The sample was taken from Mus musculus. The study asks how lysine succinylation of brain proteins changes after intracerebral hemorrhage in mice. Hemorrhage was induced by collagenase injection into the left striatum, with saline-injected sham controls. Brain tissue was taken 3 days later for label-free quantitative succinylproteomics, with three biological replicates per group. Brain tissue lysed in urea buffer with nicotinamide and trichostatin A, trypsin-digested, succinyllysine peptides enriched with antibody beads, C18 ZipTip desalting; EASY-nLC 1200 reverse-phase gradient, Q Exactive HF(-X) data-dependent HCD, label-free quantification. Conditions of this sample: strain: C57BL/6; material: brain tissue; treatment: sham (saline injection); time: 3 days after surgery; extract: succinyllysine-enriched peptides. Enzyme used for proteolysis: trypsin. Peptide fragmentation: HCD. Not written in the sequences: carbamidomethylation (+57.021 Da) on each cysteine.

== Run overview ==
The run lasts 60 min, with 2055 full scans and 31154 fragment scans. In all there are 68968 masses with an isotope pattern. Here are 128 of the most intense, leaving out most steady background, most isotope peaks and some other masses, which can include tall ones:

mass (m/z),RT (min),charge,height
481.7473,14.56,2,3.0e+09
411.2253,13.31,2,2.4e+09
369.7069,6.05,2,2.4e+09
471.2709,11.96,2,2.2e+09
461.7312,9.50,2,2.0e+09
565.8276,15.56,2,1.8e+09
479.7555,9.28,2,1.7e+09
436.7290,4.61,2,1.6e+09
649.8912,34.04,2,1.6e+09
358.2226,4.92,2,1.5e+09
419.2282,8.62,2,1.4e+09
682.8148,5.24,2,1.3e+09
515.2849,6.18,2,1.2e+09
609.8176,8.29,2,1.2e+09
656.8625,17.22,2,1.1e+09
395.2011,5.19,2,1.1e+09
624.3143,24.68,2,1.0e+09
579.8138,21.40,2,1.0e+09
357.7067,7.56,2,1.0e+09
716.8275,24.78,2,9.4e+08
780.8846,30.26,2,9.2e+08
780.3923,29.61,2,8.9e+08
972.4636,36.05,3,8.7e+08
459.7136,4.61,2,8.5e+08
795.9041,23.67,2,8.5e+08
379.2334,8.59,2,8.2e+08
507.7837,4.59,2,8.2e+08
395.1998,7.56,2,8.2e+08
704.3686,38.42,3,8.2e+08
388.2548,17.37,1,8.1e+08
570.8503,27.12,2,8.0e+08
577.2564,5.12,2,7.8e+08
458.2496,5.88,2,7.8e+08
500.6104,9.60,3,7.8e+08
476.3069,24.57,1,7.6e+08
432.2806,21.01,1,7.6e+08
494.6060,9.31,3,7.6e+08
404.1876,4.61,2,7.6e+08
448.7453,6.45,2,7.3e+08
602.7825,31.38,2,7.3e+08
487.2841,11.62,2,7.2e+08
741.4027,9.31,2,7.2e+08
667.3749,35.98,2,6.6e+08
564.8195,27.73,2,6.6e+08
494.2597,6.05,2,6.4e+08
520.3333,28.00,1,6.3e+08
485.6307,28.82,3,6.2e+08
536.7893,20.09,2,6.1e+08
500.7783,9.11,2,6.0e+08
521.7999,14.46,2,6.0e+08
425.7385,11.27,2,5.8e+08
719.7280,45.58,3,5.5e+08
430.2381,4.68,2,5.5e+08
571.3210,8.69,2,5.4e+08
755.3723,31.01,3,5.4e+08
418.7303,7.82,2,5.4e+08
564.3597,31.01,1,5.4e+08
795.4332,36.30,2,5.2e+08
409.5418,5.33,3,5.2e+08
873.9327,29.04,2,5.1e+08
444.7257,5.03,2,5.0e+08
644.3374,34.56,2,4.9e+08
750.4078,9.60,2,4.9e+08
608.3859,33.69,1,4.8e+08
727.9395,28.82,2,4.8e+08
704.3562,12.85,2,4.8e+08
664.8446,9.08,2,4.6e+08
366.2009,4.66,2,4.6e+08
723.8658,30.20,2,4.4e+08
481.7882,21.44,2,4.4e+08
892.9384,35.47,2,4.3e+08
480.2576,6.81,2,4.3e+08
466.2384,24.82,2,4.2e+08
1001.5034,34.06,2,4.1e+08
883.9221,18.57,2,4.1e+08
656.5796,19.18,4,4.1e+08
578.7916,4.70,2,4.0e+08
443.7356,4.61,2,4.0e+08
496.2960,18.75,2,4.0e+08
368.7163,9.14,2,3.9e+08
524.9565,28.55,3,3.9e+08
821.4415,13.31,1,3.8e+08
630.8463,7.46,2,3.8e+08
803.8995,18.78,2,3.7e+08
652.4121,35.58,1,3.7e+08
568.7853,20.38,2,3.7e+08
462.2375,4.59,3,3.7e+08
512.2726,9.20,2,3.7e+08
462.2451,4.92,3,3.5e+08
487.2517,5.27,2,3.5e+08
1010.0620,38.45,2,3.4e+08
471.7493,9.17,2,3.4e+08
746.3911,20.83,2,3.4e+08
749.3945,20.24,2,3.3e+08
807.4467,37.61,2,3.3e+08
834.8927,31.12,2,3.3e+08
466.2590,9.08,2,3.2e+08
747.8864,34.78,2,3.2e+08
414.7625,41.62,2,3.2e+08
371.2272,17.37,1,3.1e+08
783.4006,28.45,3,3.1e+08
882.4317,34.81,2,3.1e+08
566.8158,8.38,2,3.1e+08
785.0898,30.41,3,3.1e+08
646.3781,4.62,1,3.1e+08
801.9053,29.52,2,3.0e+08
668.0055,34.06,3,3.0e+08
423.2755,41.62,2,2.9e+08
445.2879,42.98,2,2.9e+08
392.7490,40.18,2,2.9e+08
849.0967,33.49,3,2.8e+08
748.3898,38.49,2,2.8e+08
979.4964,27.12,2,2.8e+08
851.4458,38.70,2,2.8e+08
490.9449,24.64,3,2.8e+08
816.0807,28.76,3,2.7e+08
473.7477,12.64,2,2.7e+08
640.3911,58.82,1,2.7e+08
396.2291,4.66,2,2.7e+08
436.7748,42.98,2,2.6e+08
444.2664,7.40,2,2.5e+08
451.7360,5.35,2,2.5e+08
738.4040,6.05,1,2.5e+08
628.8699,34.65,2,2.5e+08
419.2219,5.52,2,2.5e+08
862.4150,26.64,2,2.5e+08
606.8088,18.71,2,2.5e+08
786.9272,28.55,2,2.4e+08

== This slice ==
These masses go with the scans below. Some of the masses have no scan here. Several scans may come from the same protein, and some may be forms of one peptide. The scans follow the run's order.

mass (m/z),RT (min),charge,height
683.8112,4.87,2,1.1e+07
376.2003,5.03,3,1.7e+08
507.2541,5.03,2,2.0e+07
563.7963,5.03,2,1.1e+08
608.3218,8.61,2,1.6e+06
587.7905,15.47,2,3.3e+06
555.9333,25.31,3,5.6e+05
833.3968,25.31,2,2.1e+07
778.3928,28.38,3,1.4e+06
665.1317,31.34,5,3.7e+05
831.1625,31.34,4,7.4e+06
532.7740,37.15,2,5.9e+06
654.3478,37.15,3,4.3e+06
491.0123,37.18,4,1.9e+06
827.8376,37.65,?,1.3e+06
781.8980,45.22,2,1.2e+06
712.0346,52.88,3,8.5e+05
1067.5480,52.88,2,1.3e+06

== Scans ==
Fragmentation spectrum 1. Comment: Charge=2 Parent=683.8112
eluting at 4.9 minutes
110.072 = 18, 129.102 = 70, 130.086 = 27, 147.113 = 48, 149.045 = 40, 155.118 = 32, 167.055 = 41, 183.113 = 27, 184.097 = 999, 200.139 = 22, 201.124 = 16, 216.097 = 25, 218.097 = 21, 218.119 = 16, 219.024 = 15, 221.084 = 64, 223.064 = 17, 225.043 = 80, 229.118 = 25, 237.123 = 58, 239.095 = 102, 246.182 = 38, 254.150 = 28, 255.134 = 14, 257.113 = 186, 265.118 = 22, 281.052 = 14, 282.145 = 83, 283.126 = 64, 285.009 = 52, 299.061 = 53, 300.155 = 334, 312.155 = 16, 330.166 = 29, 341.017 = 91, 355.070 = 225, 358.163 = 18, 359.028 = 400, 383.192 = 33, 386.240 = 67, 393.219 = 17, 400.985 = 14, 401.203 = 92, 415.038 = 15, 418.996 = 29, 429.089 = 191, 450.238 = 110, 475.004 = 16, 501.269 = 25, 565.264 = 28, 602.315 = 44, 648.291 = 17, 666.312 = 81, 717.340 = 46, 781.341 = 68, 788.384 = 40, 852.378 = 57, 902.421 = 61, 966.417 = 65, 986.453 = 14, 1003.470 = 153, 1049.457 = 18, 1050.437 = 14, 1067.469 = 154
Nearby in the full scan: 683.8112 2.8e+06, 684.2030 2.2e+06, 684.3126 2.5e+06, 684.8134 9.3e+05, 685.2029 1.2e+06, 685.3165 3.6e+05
Match: AK(succ)TNADTDGM(ox)VK
Estimated probability: 99%
Peaks accounted for:
110.072 = 18 = ?, 129.102 = 70 = y1-H2O, 130.086 = 27 = y1-NH3, 147.113 = 48 = y1, 149.045 = 40 = ?, 155.118 = 32 = ?, 167.055 = 41 = ?, 183.113 = 27 = ?, 184.097 = 999 = ?, 200.139 = 22 = ?, 201.124 = 16 = ?, 216.097 = 25 = ?, 218.097 = 21 = ?, 218.119 = 16 = ?, 219.024 = 15 = ?, 221.084 = 64 = ?, 223.064 = 17 = ?, 225.043 = 80 = ?, 229.118 = 25 = ?, 237.123 = 58 = ?, 239.095 = 102 = ?, 246.182 = 38 = y2, 254.150 = 28 = ?, 255.134 = 14 = ?, 257.113 = 186 = ?, 265.118 = 22 = ?, 281.052 = 14 = ?, 282.145 = 83 = b2-H2O, 283.126 = 64 = b2-NH3, 285.009 = 52 = ?, 299.061 = 53 = ?, 300.155 = 334 = b2, 312.155 = 16 = ?, 330.166 = 29 = ?, 341.017 = 91 = ?, 355.070 = 225 = ?, 358.163 = 18 = ?, 359.028 = 400 = ?, 383.192 = 33 = b3-H2O, 386.240 = 67 = y4-CH4SO, 393.219 = 17 = y3, 400.985 = 14 = ?, 401.203 = 92 = b3, 415.038 = 15 = ?, 418.996 = 29 = ?, 429.089 = 191 = ?, 450.238 = 110 = y4, 475.004 = 16 = ?, 501.269 = 25 = y5-CH4SO, 565.264 = 28 = y5, 602.315 = 44 = y6-CH4SO, 648.291 = 17 = y11++, 666.312 = 81 = y6, 717.340 = 46 = y7-CH4SO, 781.341 = 68 = y7, 788.384 = 40 = y8-CH4SO, 852.378 = 57 = y8, 902.421 = 61 = y9-CH4SO, 966.417 = 65 = y9, 986.453 = 14 = ?, 1003.470 = 153 = y10-CH4SO, 1049.457 = 18 = y10-H2O, 1050.437 = 14 = y10-NH3, 1067.469 = 154 = y10

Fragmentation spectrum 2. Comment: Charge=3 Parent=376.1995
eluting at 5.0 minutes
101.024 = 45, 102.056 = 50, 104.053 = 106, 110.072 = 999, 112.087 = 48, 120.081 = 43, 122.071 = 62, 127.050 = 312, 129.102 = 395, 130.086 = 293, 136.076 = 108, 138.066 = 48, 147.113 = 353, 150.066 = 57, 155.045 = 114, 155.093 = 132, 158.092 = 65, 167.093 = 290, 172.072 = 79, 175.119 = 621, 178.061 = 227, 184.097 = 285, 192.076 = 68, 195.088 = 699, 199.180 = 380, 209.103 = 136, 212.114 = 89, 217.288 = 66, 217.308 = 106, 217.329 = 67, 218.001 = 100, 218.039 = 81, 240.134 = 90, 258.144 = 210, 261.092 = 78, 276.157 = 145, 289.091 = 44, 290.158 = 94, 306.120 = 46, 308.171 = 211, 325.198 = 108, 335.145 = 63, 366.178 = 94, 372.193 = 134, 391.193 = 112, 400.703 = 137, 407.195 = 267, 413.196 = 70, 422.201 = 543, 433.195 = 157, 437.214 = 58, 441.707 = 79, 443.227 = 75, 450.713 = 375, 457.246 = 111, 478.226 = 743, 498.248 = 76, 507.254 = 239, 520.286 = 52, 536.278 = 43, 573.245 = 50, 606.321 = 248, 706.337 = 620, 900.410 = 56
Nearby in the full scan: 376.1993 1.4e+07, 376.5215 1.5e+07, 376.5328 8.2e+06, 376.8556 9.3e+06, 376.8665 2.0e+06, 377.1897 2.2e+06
Match: ILGHK(succ)STDR
Estimated probability: 99%
Peaks accounted for:
101.024 = 45 = ?, 102.056 = 50 = ?, 104.053 = 106 = ?, 110.072 = 999 = immonium H, 112.087 = 48 = immonium R-NH3, 120.081 = 43 = ?, 122.071 = 62 = ?, 127.050 = 312 = ?, 129.102 = 395 = ?, 130.086 = 293 = ?, 136.076 = 108 = ?, 138.066 = 48 = ?, 147.113 = 353 = ?, 150.066 = 57 = ?, 155.045 = 114 = ?, 155.093 = 132 = ?, 158.092 = 65 = y1-NH3, 167.093 = 290 = internal GH-CO, 172.072 = 79 = ?, 175.119 = 621 = y1, 178.061 = 227 = ?, 184.097 = 285 = ?, 192.076 = 68 = ?, 195.088 = 699 = internal GH, 199.180 = 380 = a2, 209.103 = 136 = ?, 212.114 = 89 = ?, 217.288 = 66 = ?, 217.308 = 106 = ?, 217.329 = 67 = ?, 218.001 = 100 = ?, 218.039 = 81 = ?, 240.134 = 90 = ?, 258.144 = 210 = ?, 261.092 = 78 = ?, 276.157 = 145 = ?, 289.091 = 44 = ?, 290.158 = 94 = ?, 306.120 = 46 = ?, 308.171 = 211 = internal LGH, 325.198 = 108 = ?, 335.145 = 63 = ?, 366.178 = 94 = internal HK(succ), 372.193 = 134 = ?, 391.193 = 112 = y3, 400.703 = 137 = ?, 407.195 = 267 = ?, 413.196 = 70 = y6-H2O++, 422.201 = 543 = y6++, 433.195 = 157 = ?, 437.214 = 58 = ?, 441.707 = 79 = y7-H2O++, 443.227 = 75 = ?, 450.713 = 375 = y7++, 457.246 = 111 = ?, 478.226 = 743 = y4, 498.248 = 76 = y8-H2O++, 507.254 = 239 = y8++, 520.286 = 52 = ?, 536.278 = 43 = ?, 573.245 = 50 = ?, 606.321 = 248 = ?, 706.337 = 620 = y5, 900.410 = 56 = y7

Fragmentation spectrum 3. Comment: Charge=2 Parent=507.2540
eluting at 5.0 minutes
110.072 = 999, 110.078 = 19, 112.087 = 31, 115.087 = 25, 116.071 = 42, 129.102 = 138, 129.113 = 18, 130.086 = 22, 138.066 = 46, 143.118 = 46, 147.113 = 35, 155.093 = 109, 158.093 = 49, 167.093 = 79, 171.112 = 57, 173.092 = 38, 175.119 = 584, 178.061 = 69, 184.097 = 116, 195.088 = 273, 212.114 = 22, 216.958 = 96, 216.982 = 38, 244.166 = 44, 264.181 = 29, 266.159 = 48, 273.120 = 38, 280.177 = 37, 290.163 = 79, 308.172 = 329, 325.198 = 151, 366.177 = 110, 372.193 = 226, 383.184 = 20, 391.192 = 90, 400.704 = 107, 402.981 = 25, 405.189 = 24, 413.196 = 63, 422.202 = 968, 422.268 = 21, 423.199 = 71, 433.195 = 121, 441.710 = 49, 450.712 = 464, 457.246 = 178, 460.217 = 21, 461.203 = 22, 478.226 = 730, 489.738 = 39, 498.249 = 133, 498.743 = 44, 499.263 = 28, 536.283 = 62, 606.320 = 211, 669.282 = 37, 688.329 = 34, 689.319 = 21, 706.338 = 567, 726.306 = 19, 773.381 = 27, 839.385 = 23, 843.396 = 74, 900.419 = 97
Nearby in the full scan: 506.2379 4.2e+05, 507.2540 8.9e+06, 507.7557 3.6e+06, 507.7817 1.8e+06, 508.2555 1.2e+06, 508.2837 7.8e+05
Relative to scan 2, the neutral mass is about 113.08 Da lighter. The two peak together, so the shorter may have broken off the longer in the ion source. Shared peaks include that scan's y1, y3, y4, y5, y6++, y7 and y7++.
Match: LGHK(succ)STDR
Estimated probability: 90%
Peaks accounted for:
110.072 = 999 = immonium H, 110.078 = 19 = ?, 112.087 = 31 = immonium R-NH3, 115.087 = 25 = ?, 116.071 = 42 = ?, 129.102 = 138 = ?, 129.113 = 18 = immonium R, 130.086 = 22 = ?, 138.066 = 46 = ?, 143.118 = 46 = a2, 147.113 = 35 = ?, 155.093 = 109 = ?, 158.093 = 49 = y1-NH3, 167.093 = 79 = internal GH-CO, 171.112 = 57 = b2, 173.092 = 38 = ?, 175.119 = 584 = y1, 178.061 = 69 = ?, 184.097 = 116 = ?, 195.088 = 273 = internal GH, 212.114 = 22 = ?, 216.958 = 96 = ?, 216.982 = 38 = ?, 244.166 = 44 = ?, 264.181 = 29 = ?, 266.159 = 48 = ?, 273.120 = 38 = y2-NH3, 280.177 = 37 = a3, 290.163 = 79 = b3-H2O, 308.172 = 329 = b3, 325.198 = 151 = ?, 366.177 = 110 = internal HK(succ), 372.193 = 226 = ?, 383.184 = 20 = ?, 391.192 = 90 = y3, 400.704 = 107 = ?, 402.981 = 25 = ?, 405.189 = 24 = ?, 413.196 = 63 = y6-H2O++, 422.202 = 968 = y6++, 422.268 = 21 = ?, 423.199 = 71 = internal GHK(succ), 433.195 = 121 = ?, 441.710 = 49 = y7-H2O++, 450.712 = 464 = y7++, 457.246 = 178 = ?, 460.217 = 21 = y4-H2O, 461.203 = 22 = y4-NH3, 478.226 = 730 = y4, 489.738 = 39 = ?, 498.249 = 133 = prec-H2O++, 498.743 = 44 = prec-NH3++, 499.263 = 28 = ?, 536.283 = 62 = b4, 606.320 = 211 = ?, 669.282 = 37 = ?, 688.329 = 34 = y5-H2O, 689.319 = 21 = ?, 706.338 = 567 = y5, 726.306 = 19 = ?, 773.381 = 27 = ?, 839.385 = 23 = b7, 843.396 = 74 = y6, 900.419 = 97 = y7

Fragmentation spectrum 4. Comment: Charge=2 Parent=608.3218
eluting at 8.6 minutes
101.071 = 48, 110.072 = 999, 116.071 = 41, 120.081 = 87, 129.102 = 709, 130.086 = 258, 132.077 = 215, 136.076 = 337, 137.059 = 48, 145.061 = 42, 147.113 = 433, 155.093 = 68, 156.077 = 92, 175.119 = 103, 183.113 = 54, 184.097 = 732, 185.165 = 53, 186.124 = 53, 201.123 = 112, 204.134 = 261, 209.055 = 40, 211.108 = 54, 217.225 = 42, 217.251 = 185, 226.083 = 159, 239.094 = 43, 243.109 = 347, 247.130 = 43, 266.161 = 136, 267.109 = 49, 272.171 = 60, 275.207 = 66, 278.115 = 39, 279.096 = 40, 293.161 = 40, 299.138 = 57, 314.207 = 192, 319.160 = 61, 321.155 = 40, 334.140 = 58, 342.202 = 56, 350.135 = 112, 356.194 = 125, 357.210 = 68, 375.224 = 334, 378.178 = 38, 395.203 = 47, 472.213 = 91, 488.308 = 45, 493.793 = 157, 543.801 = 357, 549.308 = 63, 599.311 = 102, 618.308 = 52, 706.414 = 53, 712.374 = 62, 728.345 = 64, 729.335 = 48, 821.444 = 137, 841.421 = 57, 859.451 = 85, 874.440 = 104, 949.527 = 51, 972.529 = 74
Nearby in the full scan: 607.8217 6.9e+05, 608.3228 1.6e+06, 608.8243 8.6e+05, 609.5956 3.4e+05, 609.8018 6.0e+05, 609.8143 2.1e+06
Match: NQILQNEK(succ)K as its M+1 isotope
Estimated probability: 70%
Competing matches: anything else (30%)
Peaks accounted for:
101.071 = 48 = immonium Q, 110.072 = 999 = ?, 116.071 = 41 = ?, 120.081 = 87 = ?, 129.102 = 709 = y1-H2O, 130.086 = 258 = y1-NH3, 132.077 = 215 = ?, 136.076 = 337 = ?, 137.059 = 48 = ?, 145.061 = 42 = ?, 147.113 = 433 = y1, 155.093 = 68 = ?, 156.077 = 92 = ?, 175.119 = 103 = ?, 183.113 = 54 = ?, 184.097 = 732 = ?, 185.165 = 53 = ?, 186.124 = 53 = ?, 201.123 = 112 = ?, 204.134 = 261 = ?, 209.055 = 40 = ?, 211.108 = 54 = ?, 217.225 = 42 = ?, 217.251 = 185 = ?, 226.083 = 159 = b2-NH3, 239.094 = 43 = ?, 243.109 = 347 = b2, 247.130 = 43 = ?, 266.161 = 136 = ?, 267.109 = 49 = ?, 272.171 = 60 = ?, 275.207 = 66 = ?, 278.115 = 39 = ?, 279.096 = 40 = ?, 293.161 = 40 = ?, 299.138 = 57 = ?, 314.207 = 192 = ?, 319.160 = 61 = ?, 321.155 = 40 = ?, 334.140 = 58 = ?, 342.202 = 56 = ?, 350.135 = 112 = ?, 356.194 = 125 = b3, 357.210 = 68 = ?, 375.224 = 334 = y2, 378.178 = 38 = ?, 395.203 = 47 = ?, 472.213 = 91 = ?, 488.308 = 45 = ?, 493.793 = 157 = ?, 543.801 = 357 = ?, 549.308 = 63 = ?, 599.311 = 102 = prec-NH3++, 618.308 = 52 = y4, 706.414 = 53 = ?, 712.374 = 62 = ?, 728.345 = 64 = ?, 729.335 = 48 = y5-NH3, 821.444 = 137 = ?, 841.421 = 57 = ?, 859.451 = 85 = y6, 874.440 = 104 = ?, 949.527 = 51 = ?, 972.529 = 74 = y7

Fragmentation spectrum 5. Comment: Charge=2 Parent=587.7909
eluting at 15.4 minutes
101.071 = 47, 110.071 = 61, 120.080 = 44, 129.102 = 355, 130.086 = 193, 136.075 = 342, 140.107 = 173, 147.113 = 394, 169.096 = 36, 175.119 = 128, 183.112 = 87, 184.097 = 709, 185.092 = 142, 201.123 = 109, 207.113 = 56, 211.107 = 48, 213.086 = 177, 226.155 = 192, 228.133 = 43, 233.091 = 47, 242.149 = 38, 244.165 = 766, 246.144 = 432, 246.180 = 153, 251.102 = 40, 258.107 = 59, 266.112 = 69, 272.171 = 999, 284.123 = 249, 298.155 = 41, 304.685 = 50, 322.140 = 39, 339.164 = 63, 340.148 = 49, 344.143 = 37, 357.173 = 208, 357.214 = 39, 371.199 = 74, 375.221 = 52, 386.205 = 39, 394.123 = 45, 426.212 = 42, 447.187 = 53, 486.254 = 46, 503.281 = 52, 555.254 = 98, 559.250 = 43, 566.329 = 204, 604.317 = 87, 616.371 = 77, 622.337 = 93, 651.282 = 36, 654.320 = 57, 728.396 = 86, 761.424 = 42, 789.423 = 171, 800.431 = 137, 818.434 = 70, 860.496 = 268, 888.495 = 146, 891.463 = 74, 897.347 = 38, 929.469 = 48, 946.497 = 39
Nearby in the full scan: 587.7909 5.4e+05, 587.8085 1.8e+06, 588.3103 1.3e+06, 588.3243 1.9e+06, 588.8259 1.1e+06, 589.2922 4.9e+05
Match: DPAYLK(succ)DPR
Estimated probability: 99%
Peaks accounted for:
101.071 = 47 = ?, 110.071 = 61 = ?, 120.080 = 44 = ?, 129.102 = 355 = ?, 130.086 = 193 = ?, 136.075 = 342 = immonium Y, 140.107 = 173 = ?, 147.113 = 394 = ?, 169.096 = 36 = ?, 175.119 = 128 = y1, 183.112 = 87 = ?, 184.097 = 709 = ?, 185.092 = 142 = a2, 201.123 = 109 = ?, 207.113 = 56 = ?, 211.107 = 48 = ?, 213.086 = 177 = b2, 226.155 = 192 = ?, 228.133 = 43 = ?, 233.091 = 47 = ?, 242.149 = 38 = ?, 244.165 = 766 = ?, 246.144 = 432 = ?, 246.180 = 153 = ?, 251.102 = 40 = ?, 258.107 = 59 = ?, 266.112 = 69 = b3-H2O, 272.171 = 999 = y2, 284.123 = 249 = b3, 298.155 = 41 = ?, 304.685 = 50 = ?, 322.140 = 39 = ?, 339.164 = 63 = ?, 340.148 = 49 = ?, 344.143 = 37 = ?, 357.173 = 208 = ?, 357.214 = 39 = ?, 371.199 = 74 = ?, 375.221 = 52 = ?, 386.205 = 39 = ?, 394.123 = 45 = ?, 426.212 = 42 = ?, 447.187 = 53 = b4, 486.254 = 46 = ?, 503.281 = 52 = ?, 555.254 = 98 = ?, 559.250 = 43 = ?, 566.329 = 204 = ?, 604.317 = 87 = ?, 616.371 = 77 = ?, 622.337 = 93 = ?, 651.282 = 36 = ?, 654.320 = 57 = ?, 728.396 = 86 = y5, 761.424 = 42 = ?, 789.423 = 171 = ?, 800.431 = 137 = ?, 818.434 = 70 = ?, 860.496 = 268 = ?, 888.495 = 146 = ?, 891.463 = 74 = y6, 897.347 = 38 = ?, 929.469 = 48 = ?, 946.497 = 39 = ?

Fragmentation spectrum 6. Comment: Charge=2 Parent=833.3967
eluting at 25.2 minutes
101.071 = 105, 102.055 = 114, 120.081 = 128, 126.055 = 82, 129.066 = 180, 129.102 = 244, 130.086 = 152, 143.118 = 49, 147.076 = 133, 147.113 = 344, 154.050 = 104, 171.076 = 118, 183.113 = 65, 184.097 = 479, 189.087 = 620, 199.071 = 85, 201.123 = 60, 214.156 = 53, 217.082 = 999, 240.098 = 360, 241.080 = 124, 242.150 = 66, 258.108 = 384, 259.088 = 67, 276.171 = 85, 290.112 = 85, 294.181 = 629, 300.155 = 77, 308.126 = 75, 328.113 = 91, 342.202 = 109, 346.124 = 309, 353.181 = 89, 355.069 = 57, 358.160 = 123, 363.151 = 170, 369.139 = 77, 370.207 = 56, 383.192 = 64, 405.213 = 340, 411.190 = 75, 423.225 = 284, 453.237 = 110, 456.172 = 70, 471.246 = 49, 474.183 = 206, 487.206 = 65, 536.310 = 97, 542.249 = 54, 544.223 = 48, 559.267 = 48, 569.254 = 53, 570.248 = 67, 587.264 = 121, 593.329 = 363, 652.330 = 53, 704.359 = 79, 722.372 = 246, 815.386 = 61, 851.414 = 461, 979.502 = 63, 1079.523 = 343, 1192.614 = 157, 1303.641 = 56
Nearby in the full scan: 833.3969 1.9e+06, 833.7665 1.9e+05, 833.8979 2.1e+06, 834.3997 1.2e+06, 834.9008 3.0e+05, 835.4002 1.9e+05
Match: SEEQLK(succ)EEGIEFK
Estimated probability: 99%
Peaks accounted for:
101.071 = 105 = immonium Q, 102.055 = 114 = immonium E, 120.081 = 128 = immonium F, 126.055 = 82 = ?, 129.066 = 180 = ?, 129.102 = 244 = y1-H2O, 130.086 = 152 = y1-NH3, 143.118 = 49 = ?, 147.076 = 133 = ?, 147.113 = 344 = y1, 154.050 = 104 = ?, 171.076 = 118 = ?, 183.113 = 65 = ?, 184.097 = 479 = ?, 189.087 = 620 = a2, 199.071 = 85 = b2-H2O, 201.123 = 60 = ?, 214.156 = 53 = internal QL-CO, 217.082 = 999 = b2, 240.098 = 360 = internal EQ-H2O, 241.080 = 124 = ?, 242.150 = 66 = internal QL, 258.108 = 384 = internal EQ, 259.088 = 67 = ?, 276.171 = 85 = y2-H2O, 290.112 = 85 = ?, 294.181 = 629 = y2, 300.155 = 77 = internal EGI, 308.126 = 75 = ?, 328.113 = 91 = b3-H2O, 342.202 = 109 = internal LK(succ), 346.124 = 309 = b3, 353.181 = 89 = ?, 355.069 = 57 = ?, 358.160 = 123 = internal K(succ)E, 363.151 = 170 = ?, 369.139 = 77 = ?, 370.207 = 56 = ?, 383.192 = 64 = ?, 405.213 = 340 = y3-H2O, 411.190 = 75 = ?, 423.225 = 284 = y3, 453.237 = 110 = internal LK(succ)E-H2O, 456.172 = 70 = b4-H2O, 471.246 = 49 = internal LK(succ)E, 474.183 = 206 = b4, 487.206 = 65 = internal K(succ)EE, 536.310 = 97 = y4, 542.249 = 54 = ?, 544.223 = 48 = internal K(succ)EEG, 559.267 = 48 = ?, 569.254 = 53 = b5-H2O, 570.248 = 67 = ?, 587.264 = 121 = b5, 593.329 = 363 = y5, 652.330 = 53 = y10-NH3++, 704.359 = 79 = y6-H2O, 722.372 = 246 = y6, 815.386 = 61 = ?, 851.414 = 461 = y7, 979.502 = 63 = ?, 1079.523 = 343 = y8, 1192.614 = 157 = y9, 1303.641 = 56 = y10-NH3

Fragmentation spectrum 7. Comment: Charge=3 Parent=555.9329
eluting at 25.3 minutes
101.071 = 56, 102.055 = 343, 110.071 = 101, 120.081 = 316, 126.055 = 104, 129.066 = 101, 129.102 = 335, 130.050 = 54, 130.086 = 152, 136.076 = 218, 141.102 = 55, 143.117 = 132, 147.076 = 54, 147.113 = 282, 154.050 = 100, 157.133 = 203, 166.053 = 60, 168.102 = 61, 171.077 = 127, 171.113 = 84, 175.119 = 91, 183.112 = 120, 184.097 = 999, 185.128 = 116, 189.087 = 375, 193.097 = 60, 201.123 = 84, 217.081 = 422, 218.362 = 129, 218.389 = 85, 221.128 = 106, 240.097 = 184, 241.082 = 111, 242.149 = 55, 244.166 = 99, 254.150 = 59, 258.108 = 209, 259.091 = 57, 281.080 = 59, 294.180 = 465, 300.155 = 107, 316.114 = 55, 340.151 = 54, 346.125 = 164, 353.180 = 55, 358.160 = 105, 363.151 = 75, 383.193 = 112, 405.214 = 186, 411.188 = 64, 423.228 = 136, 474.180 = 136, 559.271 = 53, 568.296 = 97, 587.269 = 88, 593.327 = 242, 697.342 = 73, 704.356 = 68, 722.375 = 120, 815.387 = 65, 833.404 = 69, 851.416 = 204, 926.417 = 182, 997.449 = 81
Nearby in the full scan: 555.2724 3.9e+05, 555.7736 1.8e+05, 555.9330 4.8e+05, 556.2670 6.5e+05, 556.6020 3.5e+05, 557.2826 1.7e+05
Same neutral mass as scan 6, in a different charge state and at about the same time. Shared peaks include that scan's b4, b5, y1, y2, y3, y5, y6 and y7.
Match: SEEQLK(succ)EEGIEFK
Estimated probability: 99%
Peaks accounted for:
101.071 = 56 = immonium Q, 102.055 = 343 = immonium E, 110.071 = 101 = ?, 120.081 = 316 = immonium F, 126.055 = 104 = ?, 129.066 = 101 = ?, 129.102 = 335 = y1-H2O, 130.050 = 54 = ?, 130.086 = 152 = y1-NH3, 136.076 = 218 = ?, 141.102 = 55 = ?, 143.117 = 132 = ?, 147.076 = 54 = ?, 147.113 = 282 = y1, 154.050 = 100 = ?, 157.133 = 203 = ?, 166.053 = 60 = ?, 168.102 = 61 = ?, 171.077 = 127 = ?, 171.113 = 84 = ?, 175.119 = 91 = ?, 183.112 = 120 = ?, 184.097 = 999 = ?, 185.128 = 116 = ?, 189.087 = 375 = a2, 193.097 = 60 = ?, 201.123 = 84 = ?, 217.081 = 422 = b2, 218.362 = 129 = ?, 218.389 = 85 = ?, 221.128 = 106 = ?, 240.097 = 184 = ?, 241.082 = 111 = ?, 242.149 = 55 = ?, 244.166 = 99 = ?, 254.150 = 59 = ?, 258.108 = 209 = ?, 259.091 = 57 = ?, 281.080 = 59 = ?, 294.180 = 465 = y2, 300.155 = 107 = internal EGI, 316.114 = 55 = internal EEG, 340.151 = 54 = ?, 346.125 = 164 = b3, 353.180 = 55 = y6-NH3++, 358.160 = 105 = ?, 363.151 = 75 = ?, 383.193 = 112 = ?, 405.214 = 186 = y3-H2O, 411.188 = 64 = ?, 423.228 = 136 = y3, 474.180 = 136 = b4, 559.271 = 53 = a5, 568.296 = 97 = ?, 587.269 = 88 = b5, 593.327 = 242 = y5, 697.342 = 73 = ?, 704.356 = 68 = y6-H2O, 722.375 = 120 = y6, 815.387 = 65 = b6, 833.404 = 69 = y7-H2O, 851.416 = 204 = y7, 926.417 = 182 = b7-H2O, 997.449 = 81 = ?

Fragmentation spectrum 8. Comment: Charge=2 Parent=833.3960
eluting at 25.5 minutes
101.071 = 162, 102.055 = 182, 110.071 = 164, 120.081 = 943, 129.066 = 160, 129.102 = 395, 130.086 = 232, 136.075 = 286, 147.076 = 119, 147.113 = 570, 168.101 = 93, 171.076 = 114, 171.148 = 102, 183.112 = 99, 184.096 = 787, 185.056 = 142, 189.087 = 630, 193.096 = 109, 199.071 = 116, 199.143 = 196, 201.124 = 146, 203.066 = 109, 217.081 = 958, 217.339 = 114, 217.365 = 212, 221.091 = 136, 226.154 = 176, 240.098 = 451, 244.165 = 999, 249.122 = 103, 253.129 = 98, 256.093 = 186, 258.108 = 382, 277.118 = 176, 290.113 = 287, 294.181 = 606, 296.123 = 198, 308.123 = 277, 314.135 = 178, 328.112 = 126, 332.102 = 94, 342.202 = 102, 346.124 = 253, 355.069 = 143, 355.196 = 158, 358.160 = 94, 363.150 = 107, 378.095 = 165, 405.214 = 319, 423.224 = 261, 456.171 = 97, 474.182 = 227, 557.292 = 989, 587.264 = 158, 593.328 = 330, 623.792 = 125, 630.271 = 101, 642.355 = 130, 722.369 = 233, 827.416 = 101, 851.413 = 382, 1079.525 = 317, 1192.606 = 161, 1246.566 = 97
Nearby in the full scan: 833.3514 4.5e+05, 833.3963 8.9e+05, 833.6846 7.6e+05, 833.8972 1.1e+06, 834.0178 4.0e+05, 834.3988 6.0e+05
Same neutral mass as scan 7, in a different charge state and at about the same time. Recurring here: that scan's b4, b5, y1, y2, y3, y5, y6 and y7.
Match: SEEQLK(succ)EEGIEFK
Estimated probability: 99%
Peaks accounted for:
101.071 = 162 = immonium Q, 102.055 = 182 = immonium E, 110.071 = 164 = ?, 120.081 = 943 = immonium F, 129.066 = 160 = ?, 129.102 = 395 = y1-H2O, 130.086 = 232 = y1-NH3, 136.075 = 286 = ?, 147.076 = 119 = ?, 147.113 = 570 = y1, 168.101 = 93 = ?, 171.076 = 114 = ?, 171.148 = 102 = ?, 183.112 = 99 = ?, 184.096 = 787 = ?, 185.056 = 142 = ?, 189.087 = 630 = a2, 193.096 = 109 = ?, 199.071 = 116 = b2-H2O, 199.143 = 196 = ?, 201.124 = 146 = ?, 203.066 = 109 = ?, 217.081 = 958 = b2, 217.339 = 114 = ?, 217.365 = 212 = ?, 221.091 = 136 = ?, 226.154 = 176 = ?, 240.098 = 451 = internal EQ-H2O, 244.165 = 999 = ?, 249.122 = 103 = internal EF-CO, 253.129 = 98 = ?, 256.093 = 186 = ?, 258.108 = 382 = internal EQ, 277.118 = 176 = internal EF, 290.113 = 287 = ?, 294.181 = 606 = y2, 296.123 = 198 = ?, 308.123 = 277 = ?, 314.135 = 178 = ?, 328.112 = 126 = b3-H2O, 332.102 = 94 = ?, 342.202 = 102 = internal LK(succ), 346.124 = 253 = b3, 355.069 = 143 = ?, 355.196 = 158 = ?, 358.160 = 94 = internal K(succ)E, 363.150 = 107 = ?, 378.095 = 165 = ?, 405.214 = 319 = y3-H2O, 423.224 = 261 = y3, 456.171 = 97 = b4-H2O, 474.182 = 227 = b4, 557.292 = 989 = ?, 587.264 = 158 = b5, 593.328 = 330 = y5, 623.792 = 125 = ?, 630.271 = 101 = ?, 642.355 = 130 = ?, 722.369 = 233 = y6, 827.416 = 101 = ?, 851.413 = 382 = y7, 1079.525 = 317 = y8, 1192.606 = 161 = y9, 1246.566 = 97 = ?

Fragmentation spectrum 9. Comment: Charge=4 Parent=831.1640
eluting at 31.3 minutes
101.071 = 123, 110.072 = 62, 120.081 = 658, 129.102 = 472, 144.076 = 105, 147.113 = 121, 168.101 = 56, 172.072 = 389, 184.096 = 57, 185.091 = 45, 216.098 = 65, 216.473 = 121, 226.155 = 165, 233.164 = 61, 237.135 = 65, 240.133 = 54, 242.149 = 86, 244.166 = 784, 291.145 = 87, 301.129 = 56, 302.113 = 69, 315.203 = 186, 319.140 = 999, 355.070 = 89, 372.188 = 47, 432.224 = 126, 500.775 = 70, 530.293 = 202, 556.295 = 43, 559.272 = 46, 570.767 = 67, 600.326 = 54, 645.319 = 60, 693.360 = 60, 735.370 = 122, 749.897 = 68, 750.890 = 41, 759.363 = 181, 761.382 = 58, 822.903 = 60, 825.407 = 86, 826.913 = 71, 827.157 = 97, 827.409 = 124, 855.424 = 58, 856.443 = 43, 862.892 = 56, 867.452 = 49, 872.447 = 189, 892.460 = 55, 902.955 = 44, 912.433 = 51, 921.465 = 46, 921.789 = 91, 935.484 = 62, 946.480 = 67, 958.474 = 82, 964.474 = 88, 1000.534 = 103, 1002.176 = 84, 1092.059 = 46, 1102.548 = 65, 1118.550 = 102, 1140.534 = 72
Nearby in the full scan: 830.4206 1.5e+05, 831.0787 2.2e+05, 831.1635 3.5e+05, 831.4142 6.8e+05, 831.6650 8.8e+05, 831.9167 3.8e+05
Match: not identified

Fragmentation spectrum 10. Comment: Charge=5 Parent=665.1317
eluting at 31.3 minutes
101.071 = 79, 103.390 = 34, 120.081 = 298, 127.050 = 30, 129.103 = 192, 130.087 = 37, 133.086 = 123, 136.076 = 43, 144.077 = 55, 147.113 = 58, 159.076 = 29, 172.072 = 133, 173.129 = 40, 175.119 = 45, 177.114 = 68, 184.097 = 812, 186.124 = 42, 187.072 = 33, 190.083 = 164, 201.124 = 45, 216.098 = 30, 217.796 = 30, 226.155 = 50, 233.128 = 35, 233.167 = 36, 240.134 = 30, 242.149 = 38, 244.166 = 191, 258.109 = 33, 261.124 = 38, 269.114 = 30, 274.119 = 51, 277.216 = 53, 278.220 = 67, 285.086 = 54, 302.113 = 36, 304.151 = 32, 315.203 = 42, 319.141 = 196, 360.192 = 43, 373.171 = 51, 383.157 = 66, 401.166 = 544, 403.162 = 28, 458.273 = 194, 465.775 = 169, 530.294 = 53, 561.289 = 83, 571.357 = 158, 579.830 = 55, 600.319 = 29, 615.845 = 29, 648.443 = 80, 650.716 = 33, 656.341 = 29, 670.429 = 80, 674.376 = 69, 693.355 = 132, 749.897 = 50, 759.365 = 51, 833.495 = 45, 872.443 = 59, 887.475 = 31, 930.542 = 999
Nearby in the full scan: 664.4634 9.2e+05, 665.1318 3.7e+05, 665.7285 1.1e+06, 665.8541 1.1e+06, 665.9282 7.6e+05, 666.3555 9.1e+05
Match: unidentified

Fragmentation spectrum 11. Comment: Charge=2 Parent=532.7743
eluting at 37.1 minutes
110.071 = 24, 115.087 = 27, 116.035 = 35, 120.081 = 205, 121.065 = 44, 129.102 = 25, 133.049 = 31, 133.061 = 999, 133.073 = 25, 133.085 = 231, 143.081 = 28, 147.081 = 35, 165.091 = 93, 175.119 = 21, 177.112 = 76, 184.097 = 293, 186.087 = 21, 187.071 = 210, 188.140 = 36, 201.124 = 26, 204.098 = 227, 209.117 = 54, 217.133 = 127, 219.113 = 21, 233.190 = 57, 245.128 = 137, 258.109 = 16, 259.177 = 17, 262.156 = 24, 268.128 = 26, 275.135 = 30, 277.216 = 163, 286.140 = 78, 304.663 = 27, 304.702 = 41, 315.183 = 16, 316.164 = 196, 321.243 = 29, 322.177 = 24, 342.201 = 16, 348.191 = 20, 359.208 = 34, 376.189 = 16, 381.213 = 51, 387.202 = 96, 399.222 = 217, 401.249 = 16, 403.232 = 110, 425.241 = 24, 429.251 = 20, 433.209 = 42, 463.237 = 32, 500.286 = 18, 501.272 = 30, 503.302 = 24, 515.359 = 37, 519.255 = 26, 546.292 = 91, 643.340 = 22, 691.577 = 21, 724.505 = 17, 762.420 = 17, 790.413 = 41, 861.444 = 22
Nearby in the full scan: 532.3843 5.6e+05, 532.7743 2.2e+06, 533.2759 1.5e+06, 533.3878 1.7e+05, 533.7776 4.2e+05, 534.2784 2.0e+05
Match: IGK(succ)FPFAAN
Estimated probability: 90%
Peaks accounted for:
110.071 = 24 = ?, 115.087 = 27 = internal AA-CO, 116.035 = 35 = y1-NH3, 120.081 = 205 = immonium F, 121.065 = 44 = ?, 129.102 = 25 = ?, 133.049 = 31 = ?, 133.061 = 999 = y1, 133.073 = 25 = ?, 133.085 = 231 = ?, 143.081 = 28 = internal AA, 147.081 = 35 = ?, 165.091 = 93 = ?, 175.119 = 21 = ?, 177.112 = 76 = ?, 184.097 = 293 = ?, 186.087 = 21 = y2-H2O, 187.071 = 210 = y2-NH3, 188.140 = 36 = ?, 201.124 = 26 = ?, 204.098 = 227 = y2, 209.117 = 54 = ?, 217.133 = 127 = internal FP-CO, 219.113 = 21 = internal FA, 233.190 = 57 = ?, 245.128 = 137 = internal FP, 258.109 = 16 = y3-NH3, 259.177 = 17 = ?, 262.156 = 24 = ?, 268.128 = 26 = ?, 275.135 = 30 = y3, 277.216 = 163 = ?, 286.140 = 78 = internal GK(succ), 304.663 = 27 = ?, 304.702 = 41 = ?, 315.183 = 16 = ?, 316.164 = 196 = internal PFA, 321.243 = 29 = ?, 322.177 = 24 = b5++, 342.201 = 16 = ?, 348.191 = 20 = internal K(succ)F-CO, 359.208 = 34 = ?, 376.189 = 16 = internal K(succ)F, 381.213 = 51 = b3-H2O, 387.202 = 96 = b6-NH3++, 399.222 = 217 = b3, 401.249 = 16 = ?, 403.232 = 110 = ?, 425.241 = 24 = ?, 429.251 = 20 = ?, 433.209 = 42 = internal GK(succ)F, 463.237 = 32 = internal FPFA, 500.286 = 18 = ?, 501.272 = 30 = ?, 503.302 = 24 = ?, 515.359 = 37 = ?, 519.255 = 26 = y5, 546.292 = 91 = b4, 643.340 = 22 = b5, 691.577 = 21 = ?, 724.505 = 17 = ?, 762.420 = 17 = a6, 790.413 = 41 = b6, 861.444 = 22 = b7

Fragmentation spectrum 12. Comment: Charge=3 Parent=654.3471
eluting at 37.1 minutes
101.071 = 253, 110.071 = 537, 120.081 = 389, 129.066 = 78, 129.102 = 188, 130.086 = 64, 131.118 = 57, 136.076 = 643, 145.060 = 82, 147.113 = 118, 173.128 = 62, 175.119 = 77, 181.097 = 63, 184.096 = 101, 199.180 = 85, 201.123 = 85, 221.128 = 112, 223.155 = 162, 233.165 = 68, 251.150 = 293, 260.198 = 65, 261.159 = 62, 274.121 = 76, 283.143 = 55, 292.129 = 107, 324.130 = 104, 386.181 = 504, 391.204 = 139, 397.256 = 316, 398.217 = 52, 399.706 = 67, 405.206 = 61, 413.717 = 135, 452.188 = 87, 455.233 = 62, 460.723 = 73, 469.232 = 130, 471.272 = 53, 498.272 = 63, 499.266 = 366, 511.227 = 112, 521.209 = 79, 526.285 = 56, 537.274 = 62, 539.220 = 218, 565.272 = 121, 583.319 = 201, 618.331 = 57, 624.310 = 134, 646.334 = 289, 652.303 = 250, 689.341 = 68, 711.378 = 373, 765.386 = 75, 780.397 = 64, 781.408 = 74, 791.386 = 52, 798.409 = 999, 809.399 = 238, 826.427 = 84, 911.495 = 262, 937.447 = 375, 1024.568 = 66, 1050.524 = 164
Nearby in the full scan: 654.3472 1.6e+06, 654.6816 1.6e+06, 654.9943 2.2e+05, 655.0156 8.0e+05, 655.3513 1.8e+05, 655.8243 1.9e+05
Match: TFHIFYQLLSGAGEHLK
Estimated probability: 99%
Peaks accounted for:
101.071 = 253 = immonium Q, 110.071 = 537 = immonium H, 120.081 = 389 = immonium F, 129.066 = 78 = internal GA, 129.102 = 188 = y1-H2O, 130.086 = 64 = y1-NH3, 131.118 = 57 = ?, 136.076 = 643 = immonium Y, 145.060 = 82 = internal SG, 147.113 = 118 = y1, 173.128 = 62 = internal LS-CO, 175.119 = 77 = ?, 181.097 = 63 = ?, 184.096 = 101 = ?, 199.180 = 85 = ?, 201.123 = 85 = internal LS, 221.128 = 112 = a2, 223.155 = 162 = internal HI-CO, 233.165 = 68 = internal IF-CO, 251.150 = 293 = internal HI, 260.198 = 65 = y2, 261.159 = 62 = internal IF, 274.121 = 76 = ?, 283.143 = 55 = ?, 292.129 = 107 = internal YQ, 324.130 = 104 = internal GEH, 386.181 = 504 = b3, 391.204 = 139 = ?, 397.256 = 316 = y3, 398.217 = 52 = internal FHI, 399.706 = 67 = y8++, 405.206 = 61 = b6++, 413.717 = 135 = ?, 452.188 = 87 = ?, 455.233 = 62 = ?, 460.723 = 73 = b7-NH3++, 469.232 = 130 = b7++, 471.272 = 53 = a4, 498.272 = 63 = ?, 499.266 = 366 = b4, 511.227 = 112 = ?, 521.209 = 79 = ?, 526.285 = 56 = ?, 537.274 = 62 = ?, 539.220 = 218 = ?, 565.272 = 121 = ?, 583.319 = 201 = y5, 618.331 = 57 = ?, 624.310 = 134 = ?, 646.334 = 289 = b5, 652.303 = 250 = ?, 689.341 = 68 = ?, 711.378 = 373 = y7, 765.386 = 75 = ?, 780.397 = 64 = y8-H2O, 781.408 = 74 = a6, 791.386 = 52 = b6-H2O, 798.409 = 999 = y8, 809.399 = 238 = b6, 826.427 = 84 = ?, 911.495 = 262 = y9, 937.447 = 375 = b7, 1024.568 = 66 = y10, 1050.524 = 164 = ?

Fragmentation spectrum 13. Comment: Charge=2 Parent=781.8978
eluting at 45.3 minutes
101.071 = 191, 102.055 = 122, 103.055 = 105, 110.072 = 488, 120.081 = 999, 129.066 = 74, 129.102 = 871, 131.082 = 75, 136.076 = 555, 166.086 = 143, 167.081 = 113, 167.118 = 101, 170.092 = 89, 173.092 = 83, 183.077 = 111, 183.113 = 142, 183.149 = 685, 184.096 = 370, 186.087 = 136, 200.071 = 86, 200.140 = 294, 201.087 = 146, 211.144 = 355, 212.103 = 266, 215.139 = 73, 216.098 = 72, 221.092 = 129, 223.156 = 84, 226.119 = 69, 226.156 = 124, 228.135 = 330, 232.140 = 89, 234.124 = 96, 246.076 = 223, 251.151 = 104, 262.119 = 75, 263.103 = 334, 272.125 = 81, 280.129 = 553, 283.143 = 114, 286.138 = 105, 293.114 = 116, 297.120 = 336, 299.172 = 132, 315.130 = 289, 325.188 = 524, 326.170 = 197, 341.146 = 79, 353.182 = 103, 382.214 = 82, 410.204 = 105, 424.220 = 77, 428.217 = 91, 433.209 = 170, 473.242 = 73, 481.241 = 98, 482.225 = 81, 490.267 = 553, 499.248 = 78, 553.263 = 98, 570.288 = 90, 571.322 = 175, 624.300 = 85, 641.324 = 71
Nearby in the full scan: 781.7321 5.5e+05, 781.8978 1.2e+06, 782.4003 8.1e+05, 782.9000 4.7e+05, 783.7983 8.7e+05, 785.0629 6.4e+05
Match: EANLAAAFGK(succ)PINF
Estimated probability: 99%
Peaks accounted for:
101.071 = 191 = ?, 102.055 = 122 = a1, 103.055 = 105 = ?, 110.072 = 488 = ?, 120.081 = 999 = immonium F, 129.066 = 74 = ?, 129.102 = 871 = ?, 131.082 = 75 = ?, 136.076 = 555 = ?, 166.086 = 143 = y1, 167.081 = 113 = ?, 167.118 = 101 = ?, 170.092 = 89 = ?, 173.092 = 83 = a2, 183.077 = 111 = b2-H2O, 183.113 = 142 = ?, 183.149 = 685 = ?, 184.096 = 370 = ?, 186.087 = 136 = ?, 200.071 = 86 = ?, 200.140 = 294 = ?, 201.087 = 146 = b2, 211.144 = 355 = ?, 212.103 = 266 = ?, 215.139 = 73 = ?, 216.098 = 72 = ?, 221.092 = 129 = ?, 223.156 = 84 = ?, 226.119 = 69 = ?, 226.156 = 124 = ?, 228.135 = 330 = ?, 232.140 = 89 = ?, 234.124 = 96 = ?, 246.076 = 223 = ?, 251.151 = 104 = ?, 262.119 = 75 = y2-H2O, 263.103 = 334 = y2-NH3, 272.125 = 81 = ?, 280.129 = 553 = y2, 283.143 = 114 = ?, 286.138 = 105 = ?, 293.114 = 116 = ?, 297.120 = 336 = b3-H2O, 299.172 = 132 = internal ANL, 315.130 = 289 = b3, 325.188 = 524 = internal PIN, 326.170 = 197 = ?, 341.146 = 79 = ?, 353.182 = 103 = ?, 382.214 = 82 = ?, 410.204 = 105 = b4-H2O, 424.220 = 77 = ?, 428.217 = 91 = b4, 433.209 = 170 = internal FGK(succ), 473.242 = 73 = y4-NH3, 481.241 = 98 = b5-H2O, 482.225 = 81 = b5-NH3, 490.267 = 553 = y4, 499.248 = 78 = b5, 553.263 = 98 = b6-NH3, 570.288 = 90 = b6, 571.322 = 175 = ?, 624.300 = 85 = b7-NH3, 641.324 = 71 = b7

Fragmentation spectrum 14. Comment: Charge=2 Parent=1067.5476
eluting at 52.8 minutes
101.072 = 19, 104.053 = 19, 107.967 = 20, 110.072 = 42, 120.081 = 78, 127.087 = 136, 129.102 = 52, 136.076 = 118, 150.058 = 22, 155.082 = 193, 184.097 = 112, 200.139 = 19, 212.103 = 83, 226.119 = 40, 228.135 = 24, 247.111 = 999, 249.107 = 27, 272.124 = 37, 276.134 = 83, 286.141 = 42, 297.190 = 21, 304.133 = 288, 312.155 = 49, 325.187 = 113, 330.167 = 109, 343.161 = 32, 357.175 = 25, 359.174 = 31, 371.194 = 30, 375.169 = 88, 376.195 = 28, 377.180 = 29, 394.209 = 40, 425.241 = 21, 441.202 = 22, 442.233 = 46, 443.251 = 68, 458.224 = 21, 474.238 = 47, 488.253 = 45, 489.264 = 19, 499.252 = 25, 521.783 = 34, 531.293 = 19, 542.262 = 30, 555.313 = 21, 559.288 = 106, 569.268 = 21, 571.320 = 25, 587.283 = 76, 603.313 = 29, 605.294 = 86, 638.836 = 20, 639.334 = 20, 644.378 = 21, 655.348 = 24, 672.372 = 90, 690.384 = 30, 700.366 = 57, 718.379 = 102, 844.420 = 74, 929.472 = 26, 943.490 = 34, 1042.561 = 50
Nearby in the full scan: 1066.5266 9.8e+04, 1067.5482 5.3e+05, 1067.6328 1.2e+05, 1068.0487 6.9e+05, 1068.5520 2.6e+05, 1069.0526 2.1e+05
Match: FQTK(succ)IPNIYAIGDVVAGPM
Estimated probability: 90%
Peaks accounted for:
101.072 = 19 = immonium Q, 104.053 = 19 = immonium M, 107.967 = 20 = ?, 110.072 = 42 = ?, 120.081 = 78 = immonium F, 127.087 = 136 = internal GP-CO, 129.102 = 52 = ?, 136.076 = 118 = immonium Y, 150.058 = 22 = y1, 155.082 = 193 = internal GP, 184.097 = 112 = ?, 200.139 = 19 = internal NI-CO, 212.103 = 83 = internal PN, 226.119 = 40 = internal AGP, 228.135 = 24 = internal NI, 247.111 = 999 = y2, 249.107 = 27 = ?, 272.124 = 37 = internal GDV, 276.134 = 83 = b2, 286.141 = 42 = internal IGD, 297.190 = 21 = ?, 304.133 = 288 = y3, 312.155 = 49 = internal TK(succ)-H2O, 325.187 = 113 = internal IPN, 330.167 = 109 = internal TK(succ), 343.161 = 32 = ?, 357.175 = 25 = internal AIGD, 359.174 = 31 = b3-H2O, 371.194 = 30 = internal GDVV, 375.169 = 88 = y4, 376.195 = 28 = ?, 377.180 = 29 = b3, 394.209 = 40 = ?, 425.241 = 21 = internal TK(succ)I-H2O, 441.202 = 22 = ?, 442.233 = 46 = ?, 443.251 = 68 = internal TK(succ)I, 458.224 = 21 = internal QTK(succ), 474.238 = 47 = y5, 488.253 = 45 = internal PNIY, 489.264 = 19 = ?, 499.252 = 25 = ?, 521.783 = 34 = ?, 531.293 = 19 = ?, 542.262 = 30 = ?, 555.313 = 21 = ?, 559.288 = 106 = internal PNIYA, 569.268 = 21 = ?, 571.320 = 25 = ?, 587.283 = 76 = b4-H2O, 603.313 = 29 = b9++, 605.294 = 86 = b4, 638.836 = 20 = b10++, 639.334 = 20 = b10++ iso1, 644.378 = 21 = ?, 655.348 = 24 = ?, 672.372 = 90 = internal PNIYAI, 690.384 = 30 = a5, 700.366 = 57 = b5-H2O, 718.379 = 102 = b5, 844.420 = 74 = ?, 929.472 = 26 = b7, 943.490 = 34 = ?, 1042.561 = 50 = b8

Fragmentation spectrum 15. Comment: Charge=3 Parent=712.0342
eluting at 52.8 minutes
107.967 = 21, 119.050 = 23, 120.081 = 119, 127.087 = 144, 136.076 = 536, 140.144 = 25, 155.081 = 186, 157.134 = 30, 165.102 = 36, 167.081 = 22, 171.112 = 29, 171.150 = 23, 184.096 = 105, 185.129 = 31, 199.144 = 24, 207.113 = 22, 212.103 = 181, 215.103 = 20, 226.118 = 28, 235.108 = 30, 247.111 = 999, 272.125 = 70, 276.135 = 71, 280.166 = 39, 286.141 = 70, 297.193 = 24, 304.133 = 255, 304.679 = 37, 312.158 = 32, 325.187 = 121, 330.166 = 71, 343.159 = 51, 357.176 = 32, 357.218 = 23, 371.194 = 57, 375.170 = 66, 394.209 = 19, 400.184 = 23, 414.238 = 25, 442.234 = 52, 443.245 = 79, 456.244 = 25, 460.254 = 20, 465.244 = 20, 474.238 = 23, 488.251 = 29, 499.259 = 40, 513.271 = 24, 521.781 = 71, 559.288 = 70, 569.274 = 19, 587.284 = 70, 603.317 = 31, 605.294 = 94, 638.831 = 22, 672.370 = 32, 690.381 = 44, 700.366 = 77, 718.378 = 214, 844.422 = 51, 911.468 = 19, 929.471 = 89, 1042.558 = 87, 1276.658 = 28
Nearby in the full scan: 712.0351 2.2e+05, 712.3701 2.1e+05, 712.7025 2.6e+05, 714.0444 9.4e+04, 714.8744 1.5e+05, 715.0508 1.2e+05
The same neutral mass as scan 14, at another charge and at about the same time. The peaks in common include scan 14's b7, b8, b9++, b10++, y2, y3, y4 and y5.
Match: FQTK(succ)IPNIYAIGDVVAGPM
Estimated probability: 90%
Peaks accounted for:
107.967 = 21 = ?, 119.050 = 23 = ?, 120.081 = 119 = immonium F, 127.087 = 144 = internal GP-CO, 136.076 = 536 = immonium Y, 140.144 = 25 = ?, 155.081 = 186 = internal GP, 157.134 = 30 = internal AI-CO, 165.102 = 36 = ?, 167.081 = 22 = ?, 171.112 = 29 = internal IG, 171.150 = 23 = internal VV-CO, 184.096 = 105 = ?, 185.129 = 31 = internal AI, 199.144 = 24 = internal VV, 207.113 = 22 = internal YA-CO, 212.103 = 181 = internal PN, 215.103 = 20 = internal DV, 226.118 = 28 = internal AGP, 235.108 = 30 = internal YA, 247.111 = 999 = y2, 272.125 = 70 = internal GDV, 276.135 = 71 = b2, 280.166 = 39 = ?, 286.141 = 70 = internal IGD, 297.193 = 24 = ?, 304.133 = 255 = y3, 304.679 = 37 = ?, 312.158 = 32 = internal TK(succ)-H2O, 325.187 = 121 = internal IPN, 330.166 = 71 = internal TK(succ), 343.159 = 51 = ?, 357.176 = 32 = internal AIGD, 357.218 = 23 = ?, 371.194 = 57 = internal GDVV, 375.170 = 66 = y4, 394.209 = 19 = ?, 400.184 = 23 = ?, 414.238 = 25 = ?, 442.234 = 52 = ?, 443.245 = 79 = ?, 456.244 = 25 = ?, 460.254 = 20 = ?, 465.244 = 20 = b7++, 474.238 = 23 = y5, 488.251 = 29 = internal PNIY, 499.259 = 40 = ?, 513.271 = 24 = b8-NH3++, 521.781 = 71 = b8++, 559.288 = 70 = internal PNIYA, 569.274 = 19 = ?, 587.284 = 70 = b4-H2O, 603.317 = 31 = b9++, 605.294 = 94 = b4, 638.831 = 22 = b10++, 672.370 = 32 = internal PNIYAI, 690.381 = 44 = a5, 700.366 = 77 = b5-H2O, 718.378 = 214 = b5, 844.422 = 51 = ?, 911.468 = 19 = b7-H2O, 929.471 = 89 = b7, 1042.558 = 87 = b8, 1276.658 = 28 = b10

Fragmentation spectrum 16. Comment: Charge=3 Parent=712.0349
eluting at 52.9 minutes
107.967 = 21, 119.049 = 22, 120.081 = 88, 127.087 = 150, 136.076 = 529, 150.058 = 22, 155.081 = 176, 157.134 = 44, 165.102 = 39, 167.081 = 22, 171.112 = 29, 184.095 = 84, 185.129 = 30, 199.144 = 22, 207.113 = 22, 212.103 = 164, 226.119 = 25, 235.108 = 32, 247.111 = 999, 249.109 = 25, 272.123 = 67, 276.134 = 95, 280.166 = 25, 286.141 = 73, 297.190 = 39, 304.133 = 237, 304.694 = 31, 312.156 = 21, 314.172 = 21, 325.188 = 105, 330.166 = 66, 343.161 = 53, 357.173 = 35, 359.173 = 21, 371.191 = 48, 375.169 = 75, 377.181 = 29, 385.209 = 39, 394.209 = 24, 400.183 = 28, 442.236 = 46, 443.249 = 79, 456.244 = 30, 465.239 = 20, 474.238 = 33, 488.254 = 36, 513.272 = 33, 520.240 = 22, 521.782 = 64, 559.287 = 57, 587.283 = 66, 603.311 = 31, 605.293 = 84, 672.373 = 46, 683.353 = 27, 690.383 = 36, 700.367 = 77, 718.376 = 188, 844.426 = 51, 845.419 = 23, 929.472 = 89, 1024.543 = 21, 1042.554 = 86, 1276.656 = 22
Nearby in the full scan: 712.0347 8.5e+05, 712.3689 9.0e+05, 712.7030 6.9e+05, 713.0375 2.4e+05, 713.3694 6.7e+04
The same precursor as scan 15 and at about the same time. The peaks in common include scan 15's b8, b8++, b9++, b10, y2, y3, y4 and y5.
Match: FQTK(succ)IPNIYAIGDVVAGPM
Estimated probability: 90%
Peaks accounted for:
107.967 = 21 = ?, 119.049 = 22 = ?, 120.081 = 88 = immonium F, 127.087 = 150 = internal GP-CO, 136.076 = 529 = immonium Y, 150.058 = 22 = y1, 155.081 = 176 = internal GP, 157.134 = 44 = internal AI-CO, 165.102 = 39 = ?, 167.081 = 22 = ?, 171.112 = 29 = internal IG, 184.095 = 84 = ?, 185.129 = 30 = internal AI, 199.144 = 22 = internal VV, 207.113 = 22 = internal YA-CO, 212.103 = 164 = internal PN, 226.119 = 25 = internal AGP, 235.108 = 32 = internal YA, 247.111 = 999 = y2, 249.109 = 25 = ?, 272.123 = 67 = internal GDV, 276.134 = 95 = b2, 280.166 = 25 = ?, 286.141 = 73 = internal IGD, 297.190 = 39 = ?, 304.133 = 237 = y3, 304.694 = 31 = ?, 312.156 = 21 = internal TK(succ)-H2O, 314.172 = 21 = internal DVV, 325.188 = 105 = internal IPN, 330.166 = 66 = internal TK(succ), 343.161 = 53 = ?, 357.173 = 35 = ?, 359.173 = 21 = b3-H2O, 371.191 = 48 = internal GDVV, 375.169 = 75 = y4, 377.181 = 29 = b3, 385.209 = 39 = internal IGDV, 394.209 = 24 = ?, 400.183 = 28 = ?, 442.236 = 46 = ?, 443.249 = 79 = internal TK(succ)I, 456.244 = 30 = ?, 465.239 = 20 = b7++, 474.238 = 33 = y5, 488.254 = 36 = ?, 513.272 = 33 = b8-NH3++, 520.240 = 22 = ?, 521.782 = 64 = b8++, 559.287 = 57 = internal PNIYA, 587.283 = 66 = b4-H2O, 603.311 = 31 = b9++, 605.293 = 84 = b4, 672.373 = 46 = internal PNIYAI, 683.353 = 27 = ?, 690.383 = 36 = a5, 700.367 = 77 = b5-H2O, 718.376 = 188 = b5, 844.426 = 51 = ?, 845.419 = 23 = ?, 929.472 = 89 = b7, 1024.543 = 21 = b8-H2O, 1042.554 = 86 = b8, 1276.656 = 22 = b10

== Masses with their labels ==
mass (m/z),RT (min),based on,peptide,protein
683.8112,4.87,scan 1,AK(succ)TNADTDGM(ox)VK,Dld
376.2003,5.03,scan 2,ILGHK(succ)STDR,Dld
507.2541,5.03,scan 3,LGHK(succ)STDR,Dld
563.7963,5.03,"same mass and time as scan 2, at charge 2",ILGHK(succ)STDR,Dld
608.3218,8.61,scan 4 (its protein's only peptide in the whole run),NQILQNEK(succ)K as its M+1 isotope (uncertain),"Myh10, if the peptide is right (rests on one peptide)"
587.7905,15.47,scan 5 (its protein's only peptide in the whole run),DPAYLK(succ)DPR,Mrps18c (rests on one peptide)
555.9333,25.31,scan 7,SEEQLK(succ)EEGIEFK,Dld
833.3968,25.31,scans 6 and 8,SEEQLK(succ)EEGIEFK,Dld
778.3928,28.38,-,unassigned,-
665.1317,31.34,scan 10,unassigned,-
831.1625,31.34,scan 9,unassigned,-
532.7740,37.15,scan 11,IGK(succ)FPFAAN,Dld
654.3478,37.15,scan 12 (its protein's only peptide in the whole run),TFHIFYQLLSGAGEHLK,Myh10 (rests on one peptide)
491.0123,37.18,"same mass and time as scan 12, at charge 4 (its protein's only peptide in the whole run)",TFHIFYQLLSGAGEHLK,Myh10 (rests on one peptide)
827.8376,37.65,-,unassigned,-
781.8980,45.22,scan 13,EANLAAAFGK(succ)PINF,Dld
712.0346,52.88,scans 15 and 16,FQTK(succ)IPNIYAIGDVVAGPM,Dld
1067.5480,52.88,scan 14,FQTK(succ)IPNIYAIGDVVAGPM,Dld

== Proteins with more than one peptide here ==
- Scans 1, 2, 3, 6, 7, 8, 11, 13, 14, 15 and 16: 7 peptides of Dihydrolipoyl dehydrogenase, mitochondrial (Dld, O08749). These scans cover residues 343-361, 405-426, 429-449 and 496-509 of its 509 residues.